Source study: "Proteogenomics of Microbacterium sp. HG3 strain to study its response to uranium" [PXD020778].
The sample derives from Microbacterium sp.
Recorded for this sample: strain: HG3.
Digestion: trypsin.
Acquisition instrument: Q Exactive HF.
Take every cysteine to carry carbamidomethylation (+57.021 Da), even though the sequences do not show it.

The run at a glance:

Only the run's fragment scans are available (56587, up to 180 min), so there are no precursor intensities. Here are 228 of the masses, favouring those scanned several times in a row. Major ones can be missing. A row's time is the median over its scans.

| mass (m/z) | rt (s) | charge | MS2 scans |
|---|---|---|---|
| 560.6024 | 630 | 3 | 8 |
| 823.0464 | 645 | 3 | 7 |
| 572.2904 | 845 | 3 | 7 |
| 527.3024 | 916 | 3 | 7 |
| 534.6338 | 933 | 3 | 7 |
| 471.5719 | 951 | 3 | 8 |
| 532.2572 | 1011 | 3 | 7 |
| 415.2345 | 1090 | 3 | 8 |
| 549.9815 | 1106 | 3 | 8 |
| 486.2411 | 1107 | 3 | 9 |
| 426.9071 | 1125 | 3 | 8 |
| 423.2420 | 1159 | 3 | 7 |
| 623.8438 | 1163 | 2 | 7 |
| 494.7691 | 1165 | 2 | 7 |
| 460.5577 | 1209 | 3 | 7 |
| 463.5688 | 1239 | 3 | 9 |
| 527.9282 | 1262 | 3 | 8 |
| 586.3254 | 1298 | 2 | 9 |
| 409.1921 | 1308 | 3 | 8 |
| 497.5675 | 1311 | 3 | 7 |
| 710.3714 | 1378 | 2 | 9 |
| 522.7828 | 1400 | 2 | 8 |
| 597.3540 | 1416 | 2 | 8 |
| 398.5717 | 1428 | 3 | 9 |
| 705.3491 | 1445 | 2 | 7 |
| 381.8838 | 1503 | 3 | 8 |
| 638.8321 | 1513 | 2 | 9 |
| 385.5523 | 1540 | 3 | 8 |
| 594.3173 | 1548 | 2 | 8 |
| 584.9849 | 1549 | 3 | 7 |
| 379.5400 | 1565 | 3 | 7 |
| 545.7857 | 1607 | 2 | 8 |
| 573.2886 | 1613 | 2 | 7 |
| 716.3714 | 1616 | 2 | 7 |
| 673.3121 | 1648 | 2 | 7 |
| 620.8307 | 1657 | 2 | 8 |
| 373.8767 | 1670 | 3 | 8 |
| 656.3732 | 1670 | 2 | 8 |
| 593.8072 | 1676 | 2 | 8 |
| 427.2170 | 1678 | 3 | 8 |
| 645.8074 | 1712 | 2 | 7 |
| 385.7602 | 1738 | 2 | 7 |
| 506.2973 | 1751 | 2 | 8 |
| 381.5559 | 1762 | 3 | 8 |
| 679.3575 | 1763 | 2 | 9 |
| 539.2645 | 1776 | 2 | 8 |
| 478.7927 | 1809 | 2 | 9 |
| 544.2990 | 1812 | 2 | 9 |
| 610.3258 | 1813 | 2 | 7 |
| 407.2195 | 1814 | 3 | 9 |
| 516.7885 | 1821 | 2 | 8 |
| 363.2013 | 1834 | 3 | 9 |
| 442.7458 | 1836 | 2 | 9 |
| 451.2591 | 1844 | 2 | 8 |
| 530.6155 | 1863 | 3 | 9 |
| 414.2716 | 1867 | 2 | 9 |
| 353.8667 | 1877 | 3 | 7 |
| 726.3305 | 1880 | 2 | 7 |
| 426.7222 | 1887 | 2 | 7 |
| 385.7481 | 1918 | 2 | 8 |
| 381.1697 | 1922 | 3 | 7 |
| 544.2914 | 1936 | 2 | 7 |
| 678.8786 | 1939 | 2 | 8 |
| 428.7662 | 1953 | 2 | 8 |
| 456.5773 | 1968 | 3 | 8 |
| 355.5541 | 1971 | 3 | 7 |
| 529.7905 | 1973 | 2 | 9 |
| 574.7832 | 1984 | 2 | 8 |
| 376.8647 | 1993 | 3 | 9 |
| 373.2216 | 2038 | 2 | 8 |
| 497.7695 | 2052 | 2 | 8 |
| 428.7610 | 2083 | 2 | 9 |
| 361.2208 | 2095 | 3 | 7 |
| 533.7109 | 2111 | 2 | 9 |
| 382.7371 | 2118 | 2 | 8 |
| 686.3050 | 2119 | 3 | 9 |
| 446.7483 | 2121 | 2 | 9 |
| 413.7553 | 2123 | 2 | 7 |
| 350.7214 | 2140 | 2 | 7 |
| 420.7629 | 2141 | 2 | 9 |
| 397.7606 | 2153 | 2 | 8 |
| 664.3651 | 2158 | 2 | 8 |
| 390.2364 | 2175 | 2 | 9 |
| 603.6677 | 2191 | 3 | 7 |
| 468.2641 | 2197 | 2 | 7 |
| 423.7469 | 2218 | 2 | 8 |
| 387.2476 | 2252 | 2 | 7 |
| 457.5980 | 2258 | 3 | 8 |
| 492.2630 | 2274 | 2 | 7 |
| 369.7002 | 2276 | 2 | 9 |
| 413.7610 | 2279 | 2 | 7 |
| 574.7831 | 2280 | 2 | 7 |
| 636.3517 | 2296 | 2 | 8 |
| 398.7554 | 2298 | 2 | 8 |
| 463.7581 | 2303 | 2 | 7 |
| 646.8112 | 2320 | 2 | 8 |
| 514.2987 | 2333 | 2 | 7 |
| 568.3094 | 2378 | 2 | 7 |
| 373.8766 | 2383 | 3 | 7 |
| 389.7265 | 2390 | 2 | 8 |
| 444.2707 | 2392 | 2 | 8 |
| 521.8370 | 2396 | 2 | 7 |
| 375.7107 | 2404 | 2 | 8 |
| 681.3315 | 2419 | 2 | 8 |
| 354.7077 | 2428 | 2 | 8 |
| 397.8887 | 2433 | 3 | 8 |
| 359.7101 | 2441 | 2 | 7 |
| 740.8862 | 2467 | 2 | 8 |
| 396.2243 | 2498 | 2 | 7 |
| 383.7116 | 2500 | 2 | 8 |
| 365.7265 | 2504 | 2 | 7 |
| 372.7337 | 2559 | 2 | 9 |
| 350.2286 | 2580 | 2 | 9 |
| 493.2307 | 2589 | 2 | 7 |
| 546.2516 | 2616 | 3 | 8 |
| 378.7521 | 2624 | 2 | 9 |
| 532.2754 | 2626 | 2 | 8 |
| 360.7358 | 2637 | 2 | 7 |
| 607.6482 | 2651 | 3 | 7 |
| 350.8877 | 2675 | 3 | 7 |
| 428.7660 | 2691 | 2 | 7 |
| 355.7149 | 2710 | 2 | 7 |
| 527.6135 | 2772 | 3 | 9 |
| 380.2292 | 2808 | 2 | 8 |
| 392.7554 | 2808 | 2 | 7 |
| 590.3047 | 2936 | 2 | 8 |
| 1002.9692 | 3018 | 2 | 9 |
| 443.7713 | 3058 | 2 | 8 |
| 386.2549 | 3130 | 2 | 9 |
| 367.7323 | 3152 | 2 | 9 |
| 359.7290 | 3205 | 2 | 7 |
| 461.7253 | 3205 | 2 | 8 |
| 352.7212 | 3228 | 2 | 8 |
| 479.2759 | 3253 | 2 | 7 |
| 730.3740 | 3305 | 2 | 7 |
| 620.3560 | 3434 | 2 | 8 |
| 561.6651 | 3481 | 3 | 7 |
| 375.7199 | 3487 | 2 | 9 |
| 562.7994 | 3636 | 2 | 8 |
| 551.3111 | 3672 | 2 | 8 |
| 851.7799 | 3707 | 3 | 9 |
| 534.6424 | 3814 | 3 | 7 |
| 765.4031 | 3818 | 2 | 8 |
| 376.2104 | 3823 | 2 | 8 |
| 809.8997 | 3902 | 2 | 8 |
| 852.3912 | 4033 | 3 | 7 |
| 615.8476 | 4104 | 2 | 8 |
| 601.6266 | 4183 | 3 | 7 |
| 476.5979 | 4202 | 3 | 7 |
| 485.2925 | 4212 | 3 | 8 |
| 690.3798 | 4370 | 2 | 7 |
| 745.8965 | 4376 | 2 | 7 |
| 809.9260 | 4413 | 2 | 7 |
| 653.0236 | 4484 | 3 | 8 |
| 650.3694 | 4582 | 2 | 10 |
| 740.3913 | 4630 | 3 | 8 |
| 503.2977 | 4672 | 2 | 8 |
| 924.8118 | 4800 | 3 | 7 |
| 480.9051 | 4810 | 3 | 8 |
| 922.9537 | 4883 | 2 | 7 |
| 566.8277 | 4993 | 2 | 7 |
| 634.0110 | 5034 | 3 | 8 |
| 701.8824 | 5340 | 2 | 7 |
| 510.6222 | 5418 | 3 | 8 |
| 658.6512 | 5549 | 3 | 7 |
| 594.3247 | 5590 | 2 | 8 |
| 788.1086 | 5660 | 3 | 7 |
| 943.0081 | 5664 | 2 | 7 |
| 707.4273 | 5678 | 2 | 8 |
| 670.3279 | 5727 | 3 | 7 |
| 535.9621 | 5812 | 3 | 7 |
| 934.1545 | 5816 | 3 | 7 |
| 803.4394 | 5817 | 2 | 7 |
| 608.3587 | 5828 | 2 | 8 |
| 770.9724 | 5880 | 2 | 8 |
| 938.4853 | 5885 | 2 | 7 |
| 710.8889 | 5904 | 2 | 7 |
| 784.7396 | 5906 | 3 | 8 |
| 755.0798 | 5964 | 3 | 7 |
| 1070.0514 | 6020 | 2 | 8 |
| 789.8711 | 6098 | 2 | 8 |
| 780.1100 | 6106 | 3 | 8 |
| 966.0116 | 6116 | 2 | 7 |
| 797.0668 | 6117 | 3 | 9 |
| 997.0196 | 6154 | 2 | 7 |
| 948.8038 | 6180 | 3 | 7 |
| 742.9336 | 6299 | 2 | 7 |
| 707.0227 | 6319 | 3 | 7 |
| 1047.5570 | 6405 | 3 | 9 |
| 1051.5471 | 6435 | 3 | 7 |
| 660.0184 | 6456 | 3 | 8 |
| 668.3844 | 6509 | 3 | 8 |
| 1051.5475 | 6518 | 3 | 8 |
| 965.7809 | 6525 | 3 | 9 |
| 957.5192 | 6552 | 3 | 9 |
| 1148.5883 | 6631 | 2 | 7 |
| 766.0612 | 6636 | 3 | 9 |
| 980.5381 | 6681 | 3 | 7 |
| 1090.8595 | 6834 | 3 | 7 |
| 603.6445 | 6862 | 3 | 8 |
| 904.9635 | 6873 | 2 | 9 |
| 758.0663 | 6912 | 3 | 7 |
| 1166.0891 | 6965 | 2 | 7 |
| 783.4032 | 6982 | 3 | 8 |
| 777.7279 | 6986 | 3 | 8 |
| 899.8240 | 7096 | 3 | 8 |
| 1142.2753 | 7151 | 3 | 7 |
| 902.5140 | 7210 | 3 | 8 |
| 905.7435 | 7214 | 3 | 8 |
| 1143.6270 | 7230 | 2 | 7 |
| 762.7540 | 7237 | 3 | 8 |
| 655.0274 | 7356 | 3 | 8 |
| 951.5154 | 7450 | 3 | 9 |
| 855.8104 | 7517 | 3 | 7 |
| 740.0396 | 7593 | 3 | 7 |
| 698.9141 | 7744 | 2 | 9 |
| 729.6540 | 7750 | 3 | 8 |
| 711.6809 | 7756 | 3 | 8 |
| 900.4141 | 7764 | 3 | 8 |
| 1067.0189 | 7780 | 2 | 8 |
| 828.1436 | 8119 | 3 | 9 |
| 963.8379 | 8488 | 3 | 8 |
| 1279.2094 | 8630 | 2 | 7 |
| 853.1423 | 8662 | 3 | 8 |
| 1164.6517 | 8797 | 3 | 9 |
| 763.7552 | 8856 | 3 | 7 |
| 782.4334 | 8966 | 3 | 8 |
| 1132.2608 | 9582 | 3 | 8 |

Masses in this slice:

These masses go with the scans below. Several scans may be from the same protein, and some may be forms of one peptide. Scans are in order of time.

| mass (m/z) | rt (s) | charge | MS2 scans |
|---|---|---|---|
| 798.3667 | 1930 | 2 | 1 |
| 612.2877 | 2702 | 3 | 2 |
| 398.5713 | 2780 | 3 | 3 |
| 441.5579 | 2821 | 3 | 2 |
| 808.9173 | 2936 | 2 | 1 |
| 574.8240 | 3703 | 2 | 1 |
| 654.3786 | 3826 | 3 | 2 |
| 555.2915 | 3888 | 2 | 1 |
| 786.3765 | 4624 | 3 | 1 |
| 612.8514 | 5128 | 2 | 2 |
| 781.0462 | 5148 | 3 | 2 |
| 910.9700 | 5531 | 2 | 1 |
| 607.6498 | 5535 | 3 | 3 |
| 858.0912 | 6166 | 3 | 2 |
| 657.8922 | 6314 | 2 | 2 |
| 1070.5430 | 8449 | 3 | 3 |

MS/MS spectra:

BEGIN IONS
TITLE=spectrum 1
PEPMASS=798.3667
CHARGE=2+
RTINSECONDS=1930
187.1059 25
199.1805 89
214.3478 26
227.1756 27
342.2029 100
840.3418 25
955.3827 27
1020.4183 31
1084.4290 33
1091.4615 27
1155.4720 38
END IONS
Peak labels: {"y7": 840.3418, "y8": 955.3827, "y9": 1084.4290, "y10": 1155.4720, "b2": 227.1756, "b3": 342.2029, "y10-CH4SO": 1091.4615, "a2": 199.1805}
Possible peptides:
* ILDVAEDM(ox)SDTQSR (90%)
Protein: Aspartate carbamoyltransferase catalytic subunit (NMQ05_08820, A0ACD4BAG2, Microbacterium maritypicum)

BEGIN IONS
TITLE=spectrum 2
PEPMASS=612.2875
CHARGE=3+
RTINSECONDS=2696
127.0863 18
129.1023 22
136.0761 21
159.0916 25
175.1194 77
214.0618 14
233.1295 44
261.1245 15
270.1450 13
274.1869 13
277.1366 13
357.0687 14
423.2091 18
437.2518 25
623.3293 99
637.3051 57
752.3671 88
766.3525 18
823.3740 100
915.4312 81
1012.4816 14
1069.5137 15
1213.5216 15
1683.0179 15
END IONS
Peak labels: {"y1": 175.1194, "y2": 274.1869, "y3": 437.2518, "y4": 623.3293, "y5": 752.3671, "y6": 915.4312, "y7": 1012.4816, "y8": 1069.5137, "b3": 423.2091, "b5": 637.3051, "b6": 766.3525, "b7": 823.3740, "b2-NH3": 277.1366, "int(PY-CO)": 233.1295, "int(PY)": 261.1245, "immonium Y": 136.0761, "immonium W": 159.0916}
Possible peptides:
* RHEVDEGPYEWYVR (99%)

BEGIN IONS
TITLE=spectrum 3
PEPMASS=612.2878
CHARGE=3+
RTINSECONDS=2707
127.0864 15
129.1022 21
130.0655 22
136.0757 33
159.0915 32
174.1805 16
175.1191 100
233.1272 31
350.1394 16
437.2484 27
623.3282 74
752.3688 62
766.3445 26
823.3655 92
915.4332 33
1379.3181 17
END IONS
Same precursor as scan 2 and at about the same time. Shared peaks include that scan's b6, b7, y1, y3, y4, y5 and y6.
Peak labels: {"y1": 175.1191, "y3": 437.2484, "y4": 623.3282, "y5": 752.3688, "y6": 915.4332, "b6": 766.3445, "b7": 823.3655, "immonium Y": 136.0757, "immonium W": 159.0915}
Possible peptides:
* RHEVDEGPYEWYVR (99%)

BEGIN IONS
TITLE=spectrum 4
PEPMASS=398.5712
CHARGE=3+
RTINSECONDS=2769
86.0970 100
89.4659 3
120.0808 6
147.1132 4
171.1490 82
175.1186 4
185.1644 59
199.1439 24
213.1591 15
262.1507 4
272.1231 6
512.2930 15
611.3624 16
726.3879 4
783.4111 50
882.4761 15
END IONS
Peak labels: {"y1": 175.1186, "y2": 262.1507, "y4": 512.2930, "y5": 611.3624, "y6": 726.3879, "y7": 783.4111, "y8": 882.4761, "b2": 199.1439, "a2": 171.1490, "int(VI-CO)": 185.1644, "int(VI)": 213.1591, "int(VGD)": 272.1231, "immonium L/I": 86.0970}
Possible peptides:
* VVIVGDVLHSR (99%)
Protein: Aspartate carbamoyltransferase catalytic subunit (NMQ05_08820, A0ACD4BAG2, Microbacterium maritypicum)

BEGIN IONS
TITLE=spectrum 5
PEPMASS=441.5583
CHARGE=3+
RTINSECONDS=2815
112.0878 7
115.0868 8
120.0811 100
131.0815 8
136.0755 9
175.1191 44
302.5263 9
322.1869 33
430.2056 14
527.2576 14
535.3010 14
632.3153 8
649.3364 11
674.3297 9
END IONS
Peak labels: {"y1": 175.1191, "y2": 322.1869, "y4": 535.3010, "y5": 649.3364, "b4": 430.2056, "b5": 527.2576, "b6": 674.3297, "y5-NH3": 632.3153, "a2": 131.0815, "immonium R-NH3": 112.0878, "immonium F": 120.0811}
Possible peptides:
* SARDPFNNVFR (99%)
Protein: Uncharacterized protein (PWF71_17380, A0AAJ6AN85, Microbacterium maritypicum)

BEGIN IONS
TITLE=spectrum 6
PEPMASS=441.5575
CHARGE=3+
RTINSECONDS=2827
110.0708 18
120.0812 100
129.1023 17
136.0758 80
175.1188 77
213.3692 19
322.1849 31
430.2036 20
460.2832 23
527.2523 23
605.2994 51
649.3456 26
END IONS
The same precursor as scan 5 and at about the same time. Shared peaks include scan 5's b4, b5, y1, y2 and y5.
Peak labels: {"y1": 175.1188, "y2": 322.1849, "y5": 649.3456, "b4": 430.2036, "b5": 527.2523, "immonium F": 120.0812}
Possible peptides:
* SARDPFNNVFR (99%)
Protein: Uncharacterized protein (PWF71_17380, A0AAJ6AN85, Microbacterium maritypicum)

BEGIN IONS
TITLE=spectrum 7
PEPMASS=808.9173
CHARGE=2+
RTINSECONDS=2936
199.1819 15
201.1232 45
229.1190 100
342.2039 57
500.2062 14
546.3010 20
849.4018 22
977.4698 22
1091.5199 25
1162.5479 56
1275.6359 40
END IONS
Peak labels: {"y5": 546.3010, "y8": 849.4018, "y10": 977.4698, "y11": 1091.5199, "y12": 1162.5479, "y13": 1275.6359, "b2": 229.1190, "b3": 342.2039, "a2": 201.1232}
Possible peptides:
* DIIIANGASTDSGINR (90%)
Protein: Purine-nucleoside phosphorylase (deoD, A0ACD4B787, Microbacterium maritypicum)

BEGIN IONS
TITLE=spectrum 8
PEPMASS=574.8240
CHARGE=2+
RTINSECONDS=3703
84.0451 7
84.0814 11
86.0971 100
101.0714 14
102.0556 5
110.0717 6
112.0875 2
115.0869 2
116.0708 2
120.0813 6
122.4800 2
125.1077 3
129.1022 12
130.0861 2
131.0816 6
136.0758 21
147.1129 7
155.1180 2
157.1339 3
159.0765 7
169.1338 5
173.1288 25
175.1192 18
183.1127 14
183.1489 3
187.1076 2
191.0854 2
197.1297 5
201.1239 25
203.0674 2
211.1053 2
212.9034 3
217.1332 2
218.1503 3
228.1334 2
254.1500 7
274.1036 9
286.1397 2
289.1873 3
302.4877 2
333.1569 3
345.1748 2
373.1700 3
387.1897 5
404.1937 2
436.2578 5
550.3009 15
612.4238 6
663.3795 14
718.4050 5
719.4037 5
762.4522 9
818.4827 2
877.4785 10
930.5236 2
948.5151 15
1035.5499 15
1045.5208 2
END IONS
Peak labels: {"y1": 147.1129, "y2": 218.1503, "y3": 289.1873, "y4": 436.2578, "y5": 550.3009, "y6": 663.3795, "y7": 762.4522, "y8": 877.4785, "y9": 948.5151, "y10": 1035.5499, "b2": 201.1239, "b4": 387.1897, "y1-H2O": 129.1022, "y1-NH3": 130.0861, "b2-H2O": 183.1127, "b3-H2O": 254.1500, "a2": 173.1288, "int(SA-CO)": 131.0816, "int(SA)": 159.0765, "int(IN)": 228.1334, "int(SAD)": 274.1036, "int(ADV)": 286.1397, "int(NFA)": 333.1569, "int(SADV)": 373.1700, "int(NFAA)": 404.1937, "immonium K-NH3": 84.0814, "immonium L/I": 86.0971, "immonium F": 120.0813}
Possible peptides:
* LSADVINFAAK (90%)
Protein: Aspartate carbamoyltransferase catalytic subunit (NMQ05_08820, A0ACD4BAG2, Microbacterium maritypicum)

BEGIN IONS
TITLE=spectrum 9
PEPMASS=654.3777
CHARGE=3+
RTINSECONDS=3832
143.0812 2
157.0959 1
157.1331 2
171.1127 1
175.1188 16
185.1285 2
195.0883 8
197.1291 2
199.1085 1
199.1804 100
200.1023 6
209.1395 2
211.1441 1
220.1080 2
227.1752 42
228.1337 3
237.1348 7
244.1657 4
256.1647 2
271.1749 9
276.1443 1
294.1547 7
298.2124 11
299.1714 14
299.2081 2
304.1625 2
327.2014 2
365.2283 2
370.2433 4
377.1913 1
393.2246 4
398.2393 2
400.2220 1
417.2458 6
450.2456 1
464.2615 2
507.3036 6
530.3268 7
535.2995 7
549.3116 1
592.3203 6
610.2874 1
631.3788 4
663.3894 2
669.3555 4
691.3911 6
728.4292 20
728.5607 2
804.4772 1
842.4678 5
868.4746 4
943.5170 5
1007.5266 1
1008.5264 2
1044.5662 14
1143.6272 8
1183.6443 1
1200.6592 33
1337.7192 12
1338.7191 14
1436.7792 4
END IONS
Peak labels: {"y1": 175.1188, "y2": 304.1625, "y3": 417.2458, "y4": 530.3268, "y5": 631.3788, "y6": 728.4292, "y7": 842.4678, "y8": 943.5170, "y9": 1044.5662, "y10": 1143.6272, "y11": 1200.6592, "y12": 1337.7192, "y12++": 669.3555, "y13": 1436.7792, "b2": 227.1752, "b3": 298.2124, "y3-NH3": 400.2220, "y11-NH3": 1183.6443, "y11-NH3++": 592.3203, "a2": 199.1804, "int(AA)": 143.0812, "int(GV)": 157.0959, "int(LA-CO)": 157.1331, "int(PT-CO)": 171.1127, "int(LA)": 185.1285, "int(HG)": 195.0883, "int(PT)": 199.1085, "int(AAG)": 200.1023, "int(VH-CO)": 209.1395, "int(AGV)": 228.1337, "int(VH)": 237.1348, "int(LAA)": 256.1647, "int(VHG)": 294.1547, "int(AAGV)": 299.1714, "int(AGVV)": 327.2014, "int(GVVH)": 393.2246, "y12 isotope": 1338.7191}
Possible peptides:
* LLAAGVVHGVTTNPTILER (99%)
Protein: Transaldolase (F6W70_01525, A0AAD3X2Z6, Microbacterium maritypicum)

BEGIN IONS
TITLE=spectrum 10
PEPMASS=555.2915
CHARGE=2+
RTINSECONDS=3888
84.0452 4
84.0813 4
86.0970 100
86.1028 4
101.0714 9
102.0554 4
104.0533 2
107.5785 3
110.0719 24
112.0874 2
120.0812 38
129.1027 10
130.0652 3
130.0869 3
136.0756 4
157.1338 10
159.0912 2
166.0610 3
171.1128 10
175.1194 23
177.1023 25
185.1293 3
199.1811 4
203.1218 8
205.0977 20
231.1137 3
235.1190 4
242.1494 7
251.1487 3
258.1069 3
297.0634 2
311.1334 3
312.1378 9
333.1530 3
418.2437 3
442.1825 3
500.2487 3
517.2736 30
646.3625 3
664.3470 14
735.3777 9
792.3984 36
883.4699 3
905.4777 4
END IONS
Peak labels: {"y1": 175.1194, "y5": 517.2736, "y6": 664.3470, "y7": 735.3777, "y8": 792.3984, "y9": 905.4777, "b2": 205.0977, "y5-NH3": 500.2487, "a2": 177.1023, "int(LG)": 171.1128, "int(LGA)": 242.1494, "immonium L/I": 86.0970, "immonium R-NH3": 112.0874, "immonium F": 120.0812}
Possible peptides:
* GFLGAFPSASR (99%)

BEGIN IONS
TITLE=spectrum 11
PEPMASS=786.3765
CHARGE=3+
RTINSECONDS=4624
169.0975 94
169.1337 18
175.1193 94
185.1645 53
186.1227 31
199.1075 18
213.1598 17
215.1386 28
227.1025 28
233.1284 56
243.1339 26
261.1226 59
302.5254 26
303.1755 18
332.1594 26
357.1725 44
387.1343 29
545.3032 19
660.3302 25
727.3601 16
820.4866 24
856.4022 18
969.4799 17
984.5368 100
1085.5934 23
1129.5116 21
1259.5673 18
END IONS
Peak labels: {"y1": 175.1193, "y3": 303.1755, "y5": 545.3032, "y6": 660.3302, "y9": 984.5368, "y10": 1085.5934, "b2": 169.0975, "b3": 332.1594, "int(TP)": 199.1075, "int(LT)": 215.1386, "int(PY-CO)": 233.1284, "int(EL)": 243.1339, "int(PY)": 261.1226}
Possible peptides:
* APYFDGMTM(ox)ELTPVKDIEGAR (45%)
* APYFDGM(ox)TMELTPVKDIEGAR (40%)

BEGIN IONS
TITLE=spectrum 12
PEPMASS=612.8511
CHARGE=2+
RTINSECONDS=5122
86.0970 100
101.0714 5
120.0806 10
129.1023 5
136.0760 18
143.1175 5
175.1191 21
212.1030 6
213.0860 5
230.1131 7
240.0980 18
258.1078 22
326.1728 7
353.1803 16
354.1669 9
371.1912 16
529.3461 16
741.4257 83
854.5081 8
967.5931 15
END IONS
Peak labels: {"y1": 175.1191, "y5": 529.3461, "y7": 741.4257, "y8": 854.5081, "y9": 967.5931, "b2": 258.1078, "b3": 371.1912, "b2-H2O": 240.0980, "b3-H2O": 353.1803, "b3-NH3": 354.1669, "a1": 101.0714, "a2": 230.1131, "int(PD)": 213.0860, "int(LPD)": 326.1728, "immonium L/I": 86.0970}
Possible peptides:
* QELLPDLLAGR (99%)

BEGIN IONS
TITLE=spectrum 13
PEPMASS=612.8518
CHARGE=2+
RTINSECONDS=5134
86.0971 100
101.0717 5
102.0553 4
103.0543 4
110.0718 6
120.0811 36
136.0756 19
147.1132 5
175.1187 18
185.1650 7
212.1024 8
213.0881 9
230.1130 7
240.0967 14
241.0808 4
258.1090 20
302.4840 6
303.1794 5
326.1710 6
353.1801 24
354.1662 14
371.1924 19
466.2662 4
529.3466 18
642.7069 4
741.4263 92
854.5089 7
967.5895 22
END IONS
The same precursor as scan 12 and at about the same time. Shared peaks include scan 12's b2, b3, y1, y5, y7, y8 and y9.
Peak labels: {"y1": 175.1187, "y3": 303.1794, "y5": 529.3466, "y7": 741.4263, "y8": 854.5089, "y9": 967.5895, "b2": 258.1090, "b3": 371.1924, "b2-H2O": 240.0967, "b2-NH3": 241.0808, "b3-H2O": 353.1801, "b3-NH3": 354.1662, "b4-H2O": 466.2662, "a1": 101.0717, "a2": 230.1130, "int(PD)": 213.0881, "int(LPD)": 326.1710, "immonium L/I": 86.0971, "immonium E": 102.0553}
Possible peptides:
* QELLPDLLAGR (99%)

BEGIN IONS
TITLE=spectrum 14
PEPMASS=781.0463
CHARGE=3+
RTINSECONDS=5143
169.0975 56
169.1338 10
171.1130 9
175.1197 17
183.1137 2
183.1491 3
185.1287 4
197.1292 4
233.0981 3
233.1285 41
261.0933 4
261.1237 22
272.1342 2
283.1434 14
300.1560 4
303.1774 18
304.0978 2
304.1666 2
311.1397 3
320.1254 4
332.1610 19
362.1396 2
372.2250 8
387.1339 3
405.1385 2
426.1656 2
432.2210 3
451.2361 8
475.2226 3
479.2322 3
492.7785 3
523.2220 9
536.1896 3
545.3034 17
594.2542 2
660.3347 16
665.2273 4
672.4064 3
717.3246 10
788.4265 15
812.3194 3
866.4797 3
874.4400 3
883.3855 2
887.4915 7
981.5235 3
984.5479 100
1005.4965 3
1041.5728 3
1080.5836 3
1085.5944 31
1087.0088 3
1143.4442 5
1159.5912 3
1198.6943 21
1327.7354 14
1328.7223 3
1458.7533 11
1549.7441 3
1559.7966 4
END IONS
Peak labels: {"y1": 175.1197, "y3": 303.1774, "y4": 432.2210, "y5": 545.3034, "y6": 660.3347, "y7": 788.4265, "y8": 887.4915, "y9": 984.5479, "y9++": 492.7785, "y10": 1085.5944, "y11": 1198.6943, "y12": 1327.7354, "y13": 1458.7533, "y14": 1559.7966, "y16++": 874.4400, "y18++": 1005.4965, "y19++": 1087.0088, "b2": 169.0975, "b3": 332.1610, "b4": 479.2322, "b5": 594.2542, "b10": 1143.4442, "a3": 304.1666, "a4": 451.2361, "int(PV-CO)": 169.1338, "int(PV)": 197.1292, "int(PY-CO)": 233.1285, "int(PY)": 261.1237, "int(YF-CO)": 283.1434, "int(IEG)": 300.1560, "int(DGM)": 304.0978, "int(YF)": 311.1397, "int(FDG)": 320.1254, "int(TME)": 362.1396, "int(YFD)": 426.1656, "int(TMEL)": 475.2226, "int(PYFD)": 523.2220}
Possible peptides:
* APYFDGMTMELTPVKDIEGAR (99%)

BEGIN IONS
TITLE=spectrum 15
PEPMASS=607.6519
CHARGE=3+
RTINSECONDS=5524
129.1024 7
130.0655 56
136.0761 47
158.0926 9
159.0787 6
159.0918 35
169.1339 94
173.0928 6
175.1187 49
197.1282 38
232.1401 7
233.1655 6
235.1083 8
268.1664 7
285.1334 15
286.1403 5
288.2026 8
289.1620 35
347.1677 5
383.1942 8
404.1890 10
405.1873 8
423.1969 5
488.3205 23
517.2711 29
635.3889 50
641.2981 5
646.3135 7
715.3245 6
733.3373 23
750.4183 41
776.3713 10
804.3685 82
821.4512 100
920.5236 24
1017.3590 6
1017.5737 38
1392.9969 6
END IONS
Peak labels: {"y1": 175.1187, "y2": 288.2026, "y4": 488.3205, "y5": 635.3889, "y6": 750.4183, "y7": 821.4512, "y8": 920.5236, "y9": 1017.5737, "b2": 285.1334, "b6": 733.3373, "b7": 804.3685, "y1-NH3": 158.0926, "b6-H2O": 715.3245, "a7": 776.3713, "int(PV-CO)": 169.1339, "int(PV)": 197.1282, "int(YA)": 235.1083, "int(APV)": 268.1664, "int(GLD)": 286.1403, "int(PVAD)": 383.1942, "int(HGLD)": 423.1969, "immonium Y": 136.0761}
Possible peptides:
* FHGLDYAPVADFSLLR (99%)
Protein: Purine-nucleoside phosphorylase (deoD, A0ACD4B787, Microbacterium maritypicum)

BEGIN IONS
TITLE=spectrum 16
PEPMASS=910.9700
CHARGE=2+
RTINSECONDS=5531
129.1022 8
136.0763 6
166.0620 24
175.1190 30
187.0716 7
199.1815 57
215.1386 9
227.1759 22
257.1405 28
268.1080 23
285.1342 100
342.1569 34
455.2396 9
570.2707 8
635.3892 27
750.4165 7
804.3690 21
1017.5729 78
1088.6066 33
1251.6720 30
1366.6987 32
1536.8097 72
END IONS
The same neutral mass as scan 15, in a different charge state and at about the same time. Shared peaks include that scan's b2, b7, y1, y5, y6 and y9.
Peak labels: {"y1": 175.1190, "y5": 635.3892, "y6": 750.4165, "y9": 1017.5729, "y10": 1088.6066, "y11": 1251.6720, "y12": 1366.6987, "y14": 1536.8097, "b2": 285.1342, "b3": 342.1569, "b4": 455.2396, "b5": 570.2707, "b7": 804.3690, "a2": 257.1405, "int(AD)": 187.0716, "int(LL-CO)": 199.1815, "int(LL)": 227.1759, "immonium Y": 136.0763}
Possible peptides:
* FHGLDYAPVADFSLLR (99%)
Protein: Purine-nucleoside phosphorylase (deoD, A0ACD4B787, Microbacterium maritypicum)

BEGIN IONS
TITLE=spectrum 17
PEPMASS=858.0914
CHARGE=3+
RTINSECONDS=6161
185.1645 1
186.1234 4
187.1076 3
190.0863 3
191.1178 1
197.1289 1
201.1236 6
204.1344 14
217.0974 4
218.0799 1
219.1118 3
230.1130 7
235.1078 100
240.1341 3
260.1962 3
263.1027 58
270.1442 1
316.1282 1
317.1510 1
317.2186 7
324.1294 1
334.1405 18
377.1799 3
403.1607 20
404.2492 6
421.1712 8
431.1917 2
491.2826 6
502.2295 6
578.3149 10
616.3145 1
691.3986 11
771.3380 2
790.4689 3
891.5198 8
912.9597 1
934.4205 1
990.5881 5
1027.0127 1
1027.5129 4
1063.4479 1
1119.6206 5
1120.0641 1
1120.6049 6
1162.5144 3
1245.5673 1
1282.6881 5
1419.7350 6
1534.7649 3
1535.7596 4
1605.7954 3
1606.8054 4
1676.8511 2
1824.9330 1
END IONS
Peak labels: {"y2": 204.1344, "y3": 317.2186, "y4": 404.2492, "y5": 491.2826, "y6": 578.3149, "y7": 691.3986, "y8": 790.4689, "y9": 891.5198, "y10": 990.5881, "y11": 1119.6206, "y12": 1282.6881, "y13": 1419.7350, "y14": 1534.7649, "y15": 1605.7954, "y16": 1676.8511, "y19++": 1027.0127, "y21++": 1120.0641, "b2": 263.1027, "b3": 334.1405, "b4": 421.1712, "y2-H2O": 186.1234, "y2-NH3": 187.1076, "b3-H2O": 316.1282, "b4-H2O": 403.1607, "b5-H2O": 502.2295, "a2": 235.1078, "int(FA-CO)": 191.1178, "int(VT)": 201.1236, "int(FA)": 219.1118, "int(TQ)": 230.1130, "int(ADH)": 324.1294, "int(TQF)": 377.1799, "y14 isotope": 1535.7596, "y15 isotope": 1606.8054}
Possible peptides:
* DFASVTQFAADHYEVTVLSSSLGK (99%)

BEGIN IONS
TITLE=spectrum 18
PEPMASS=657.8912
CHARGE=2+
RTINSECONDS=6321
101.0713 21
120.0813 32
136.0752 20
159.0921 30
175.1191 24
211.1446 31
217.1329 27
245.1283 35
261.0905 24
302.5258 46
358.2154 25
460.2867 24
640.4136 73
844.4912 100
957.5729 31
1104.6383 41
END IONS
Peak labels: {"y1": 175.1191, "y4": 460.2867, "y8": 844.4912, "y9": 957.5729, "y10": 1104.6383, "b2": 211.1446, "b3": 358.2154, "int(PF-CO)": 217.1329, "int(PF)": 245.1283, "immonium F": 120.0813}
Possible peptides:
* LPFLGIVDTIAR (90%)

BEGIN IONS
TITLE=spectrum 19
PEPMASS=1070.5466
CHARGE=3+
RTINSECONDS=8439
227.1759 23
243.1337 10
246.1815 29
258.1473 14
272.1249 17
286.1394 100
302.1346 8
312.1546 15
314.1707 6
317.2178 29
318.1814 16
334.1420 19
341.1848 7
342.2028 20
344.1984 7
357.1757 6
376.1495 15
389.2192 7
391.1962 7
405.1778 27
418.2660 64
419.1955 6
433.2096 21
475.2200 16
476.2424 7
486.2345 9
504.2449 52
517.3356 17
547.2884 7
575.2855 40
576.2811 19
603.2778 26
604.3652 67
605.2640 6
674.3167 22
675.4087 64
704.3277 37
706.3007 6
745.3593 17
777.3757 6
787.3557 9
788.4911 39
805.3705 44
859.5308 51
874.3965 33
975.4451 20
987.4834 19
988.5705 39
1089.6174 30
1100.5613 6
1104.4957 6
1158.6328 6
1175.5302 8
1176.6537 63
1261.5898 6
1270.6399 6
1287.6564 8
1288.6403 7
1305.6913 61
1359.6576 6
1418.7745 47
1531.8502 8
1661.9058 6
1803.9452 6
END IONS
Peak labels: {"y2": 246.1815, "y3": 317.2178, "y4": 418.2660, "y5": 517.3356, "y6": 604.3652, "y7": 675.4087, "y8": 788.4911, "y9": 859.5308, "y10": 988.5705, "y11": 1089.6174, "y12": 1176.6537, "y13": 1305.6913, "y14": 1418.7745, "y15": 1531.8502, "b3": 286.1394, "b4": 433.2096, "b5": 504.2449, "b6": 575.2855, "b7": 704.3277, "b8": 805.3705, "y12-H2O": 1158.6328, "b5-H2O": 486.2345, "b8-H2O": 787.3557, "b12-H2O": 1261.5898, "a3": 258.1473, "a6": 547.2884, "a8": 777.3757, "int(IL)": 227.1759, "int(EI)": 243.1337, "int(AAE)": 272.1249, "int(AET)": 302.1346, "int(AEI)": 314.1707, "int(AVF)": 318.1814, "int(PDY)": 376.1495, "int(AVFA)": 389.2192, "int(YVQ)": 391.1962, "int(FAAE)": 419.1955, "int(PDYV)": 475.2200, "int(PDYVQ)": 603.2778, "int(PDYVQA)": 674.3167}
Possible peptides:
* DAVFAAETPDYVQAAEILESTEALASVTAVK (99%)

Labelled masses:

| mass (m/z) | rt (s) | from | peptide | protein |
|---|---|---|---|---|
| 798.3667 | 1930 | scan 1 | ILDVAEDM(ox)SDTQSR | Aspartate carbamoyltransferase catalytic subunit (A0ACD4BAG2) |
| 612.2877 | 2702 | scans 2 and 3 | RHEVDEGPYEWYVR | - |
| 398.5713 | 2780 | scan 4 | VVIVGDVLHSR | Aspartate carbamoyltransferase catalytic subunit (A0ACD4BAG2) |
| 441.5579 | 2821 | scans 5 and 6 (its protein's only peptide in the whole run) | SARDPFNNVFR | Uncharacterized protein (A0AAJ6AN85) (rests on one peptide) |
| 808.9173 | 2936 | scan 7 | DIIIANGASTDSGINR | deoD |
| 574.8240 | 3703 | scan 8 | LSADVINFAAK | Aspartate carbamoyltransferase catalytic subunit (A0ACD4BAG2) |
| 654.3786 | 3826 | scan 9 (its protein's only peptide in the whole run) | LLAAGVVHGVTTNPTILER | Transaldolase (A0AAD3X2Z6) (rests on one peptide) |
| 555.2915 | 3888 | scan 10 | GFLGAFPSASR | - |
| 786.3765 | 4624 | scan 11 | APYFDGMTM(ox)ELTPVKDIEGAR (site uncertain) | - |
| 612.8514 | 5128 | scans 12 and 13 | QELLPDLLAGR | - |
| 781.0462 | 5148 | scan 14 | APYFDGMTMELTPVKDIEGAR | - |
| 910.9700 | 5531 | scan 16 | FHGLDYAPVADFSLLR | deoD |
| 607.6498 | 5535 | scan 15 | FHGLDYAPVADFSLLR | deoD |
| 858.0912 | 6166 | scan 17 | DFASVTQFAADHYEVTVLSSSLGK | - |
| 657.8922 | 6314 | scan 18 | LPFLGIVDTIAR | - |
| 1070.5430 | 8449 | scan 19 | DAVFAAETPDYVQAAEILESTEALASVTAVK | - |

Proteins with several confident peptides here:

- Scans 1, 4 and 8: 3 peptides of Aspartate carbamoyltransferase catalytic subunit (NMQ05_08820, A0ACD4BAG2, Microbacterium maritypicum). These scans cover residues 18-31, 66-76 and 164-174 of its 321 residues.
- Scans 7, 15 and 16: 2 peptides of Purine-nucleoside phosphorylase (deoD, A0ACD4B787, Microbacterium maritypicum). These scans cover residues 102-117 and 120-135 of its 236 residues.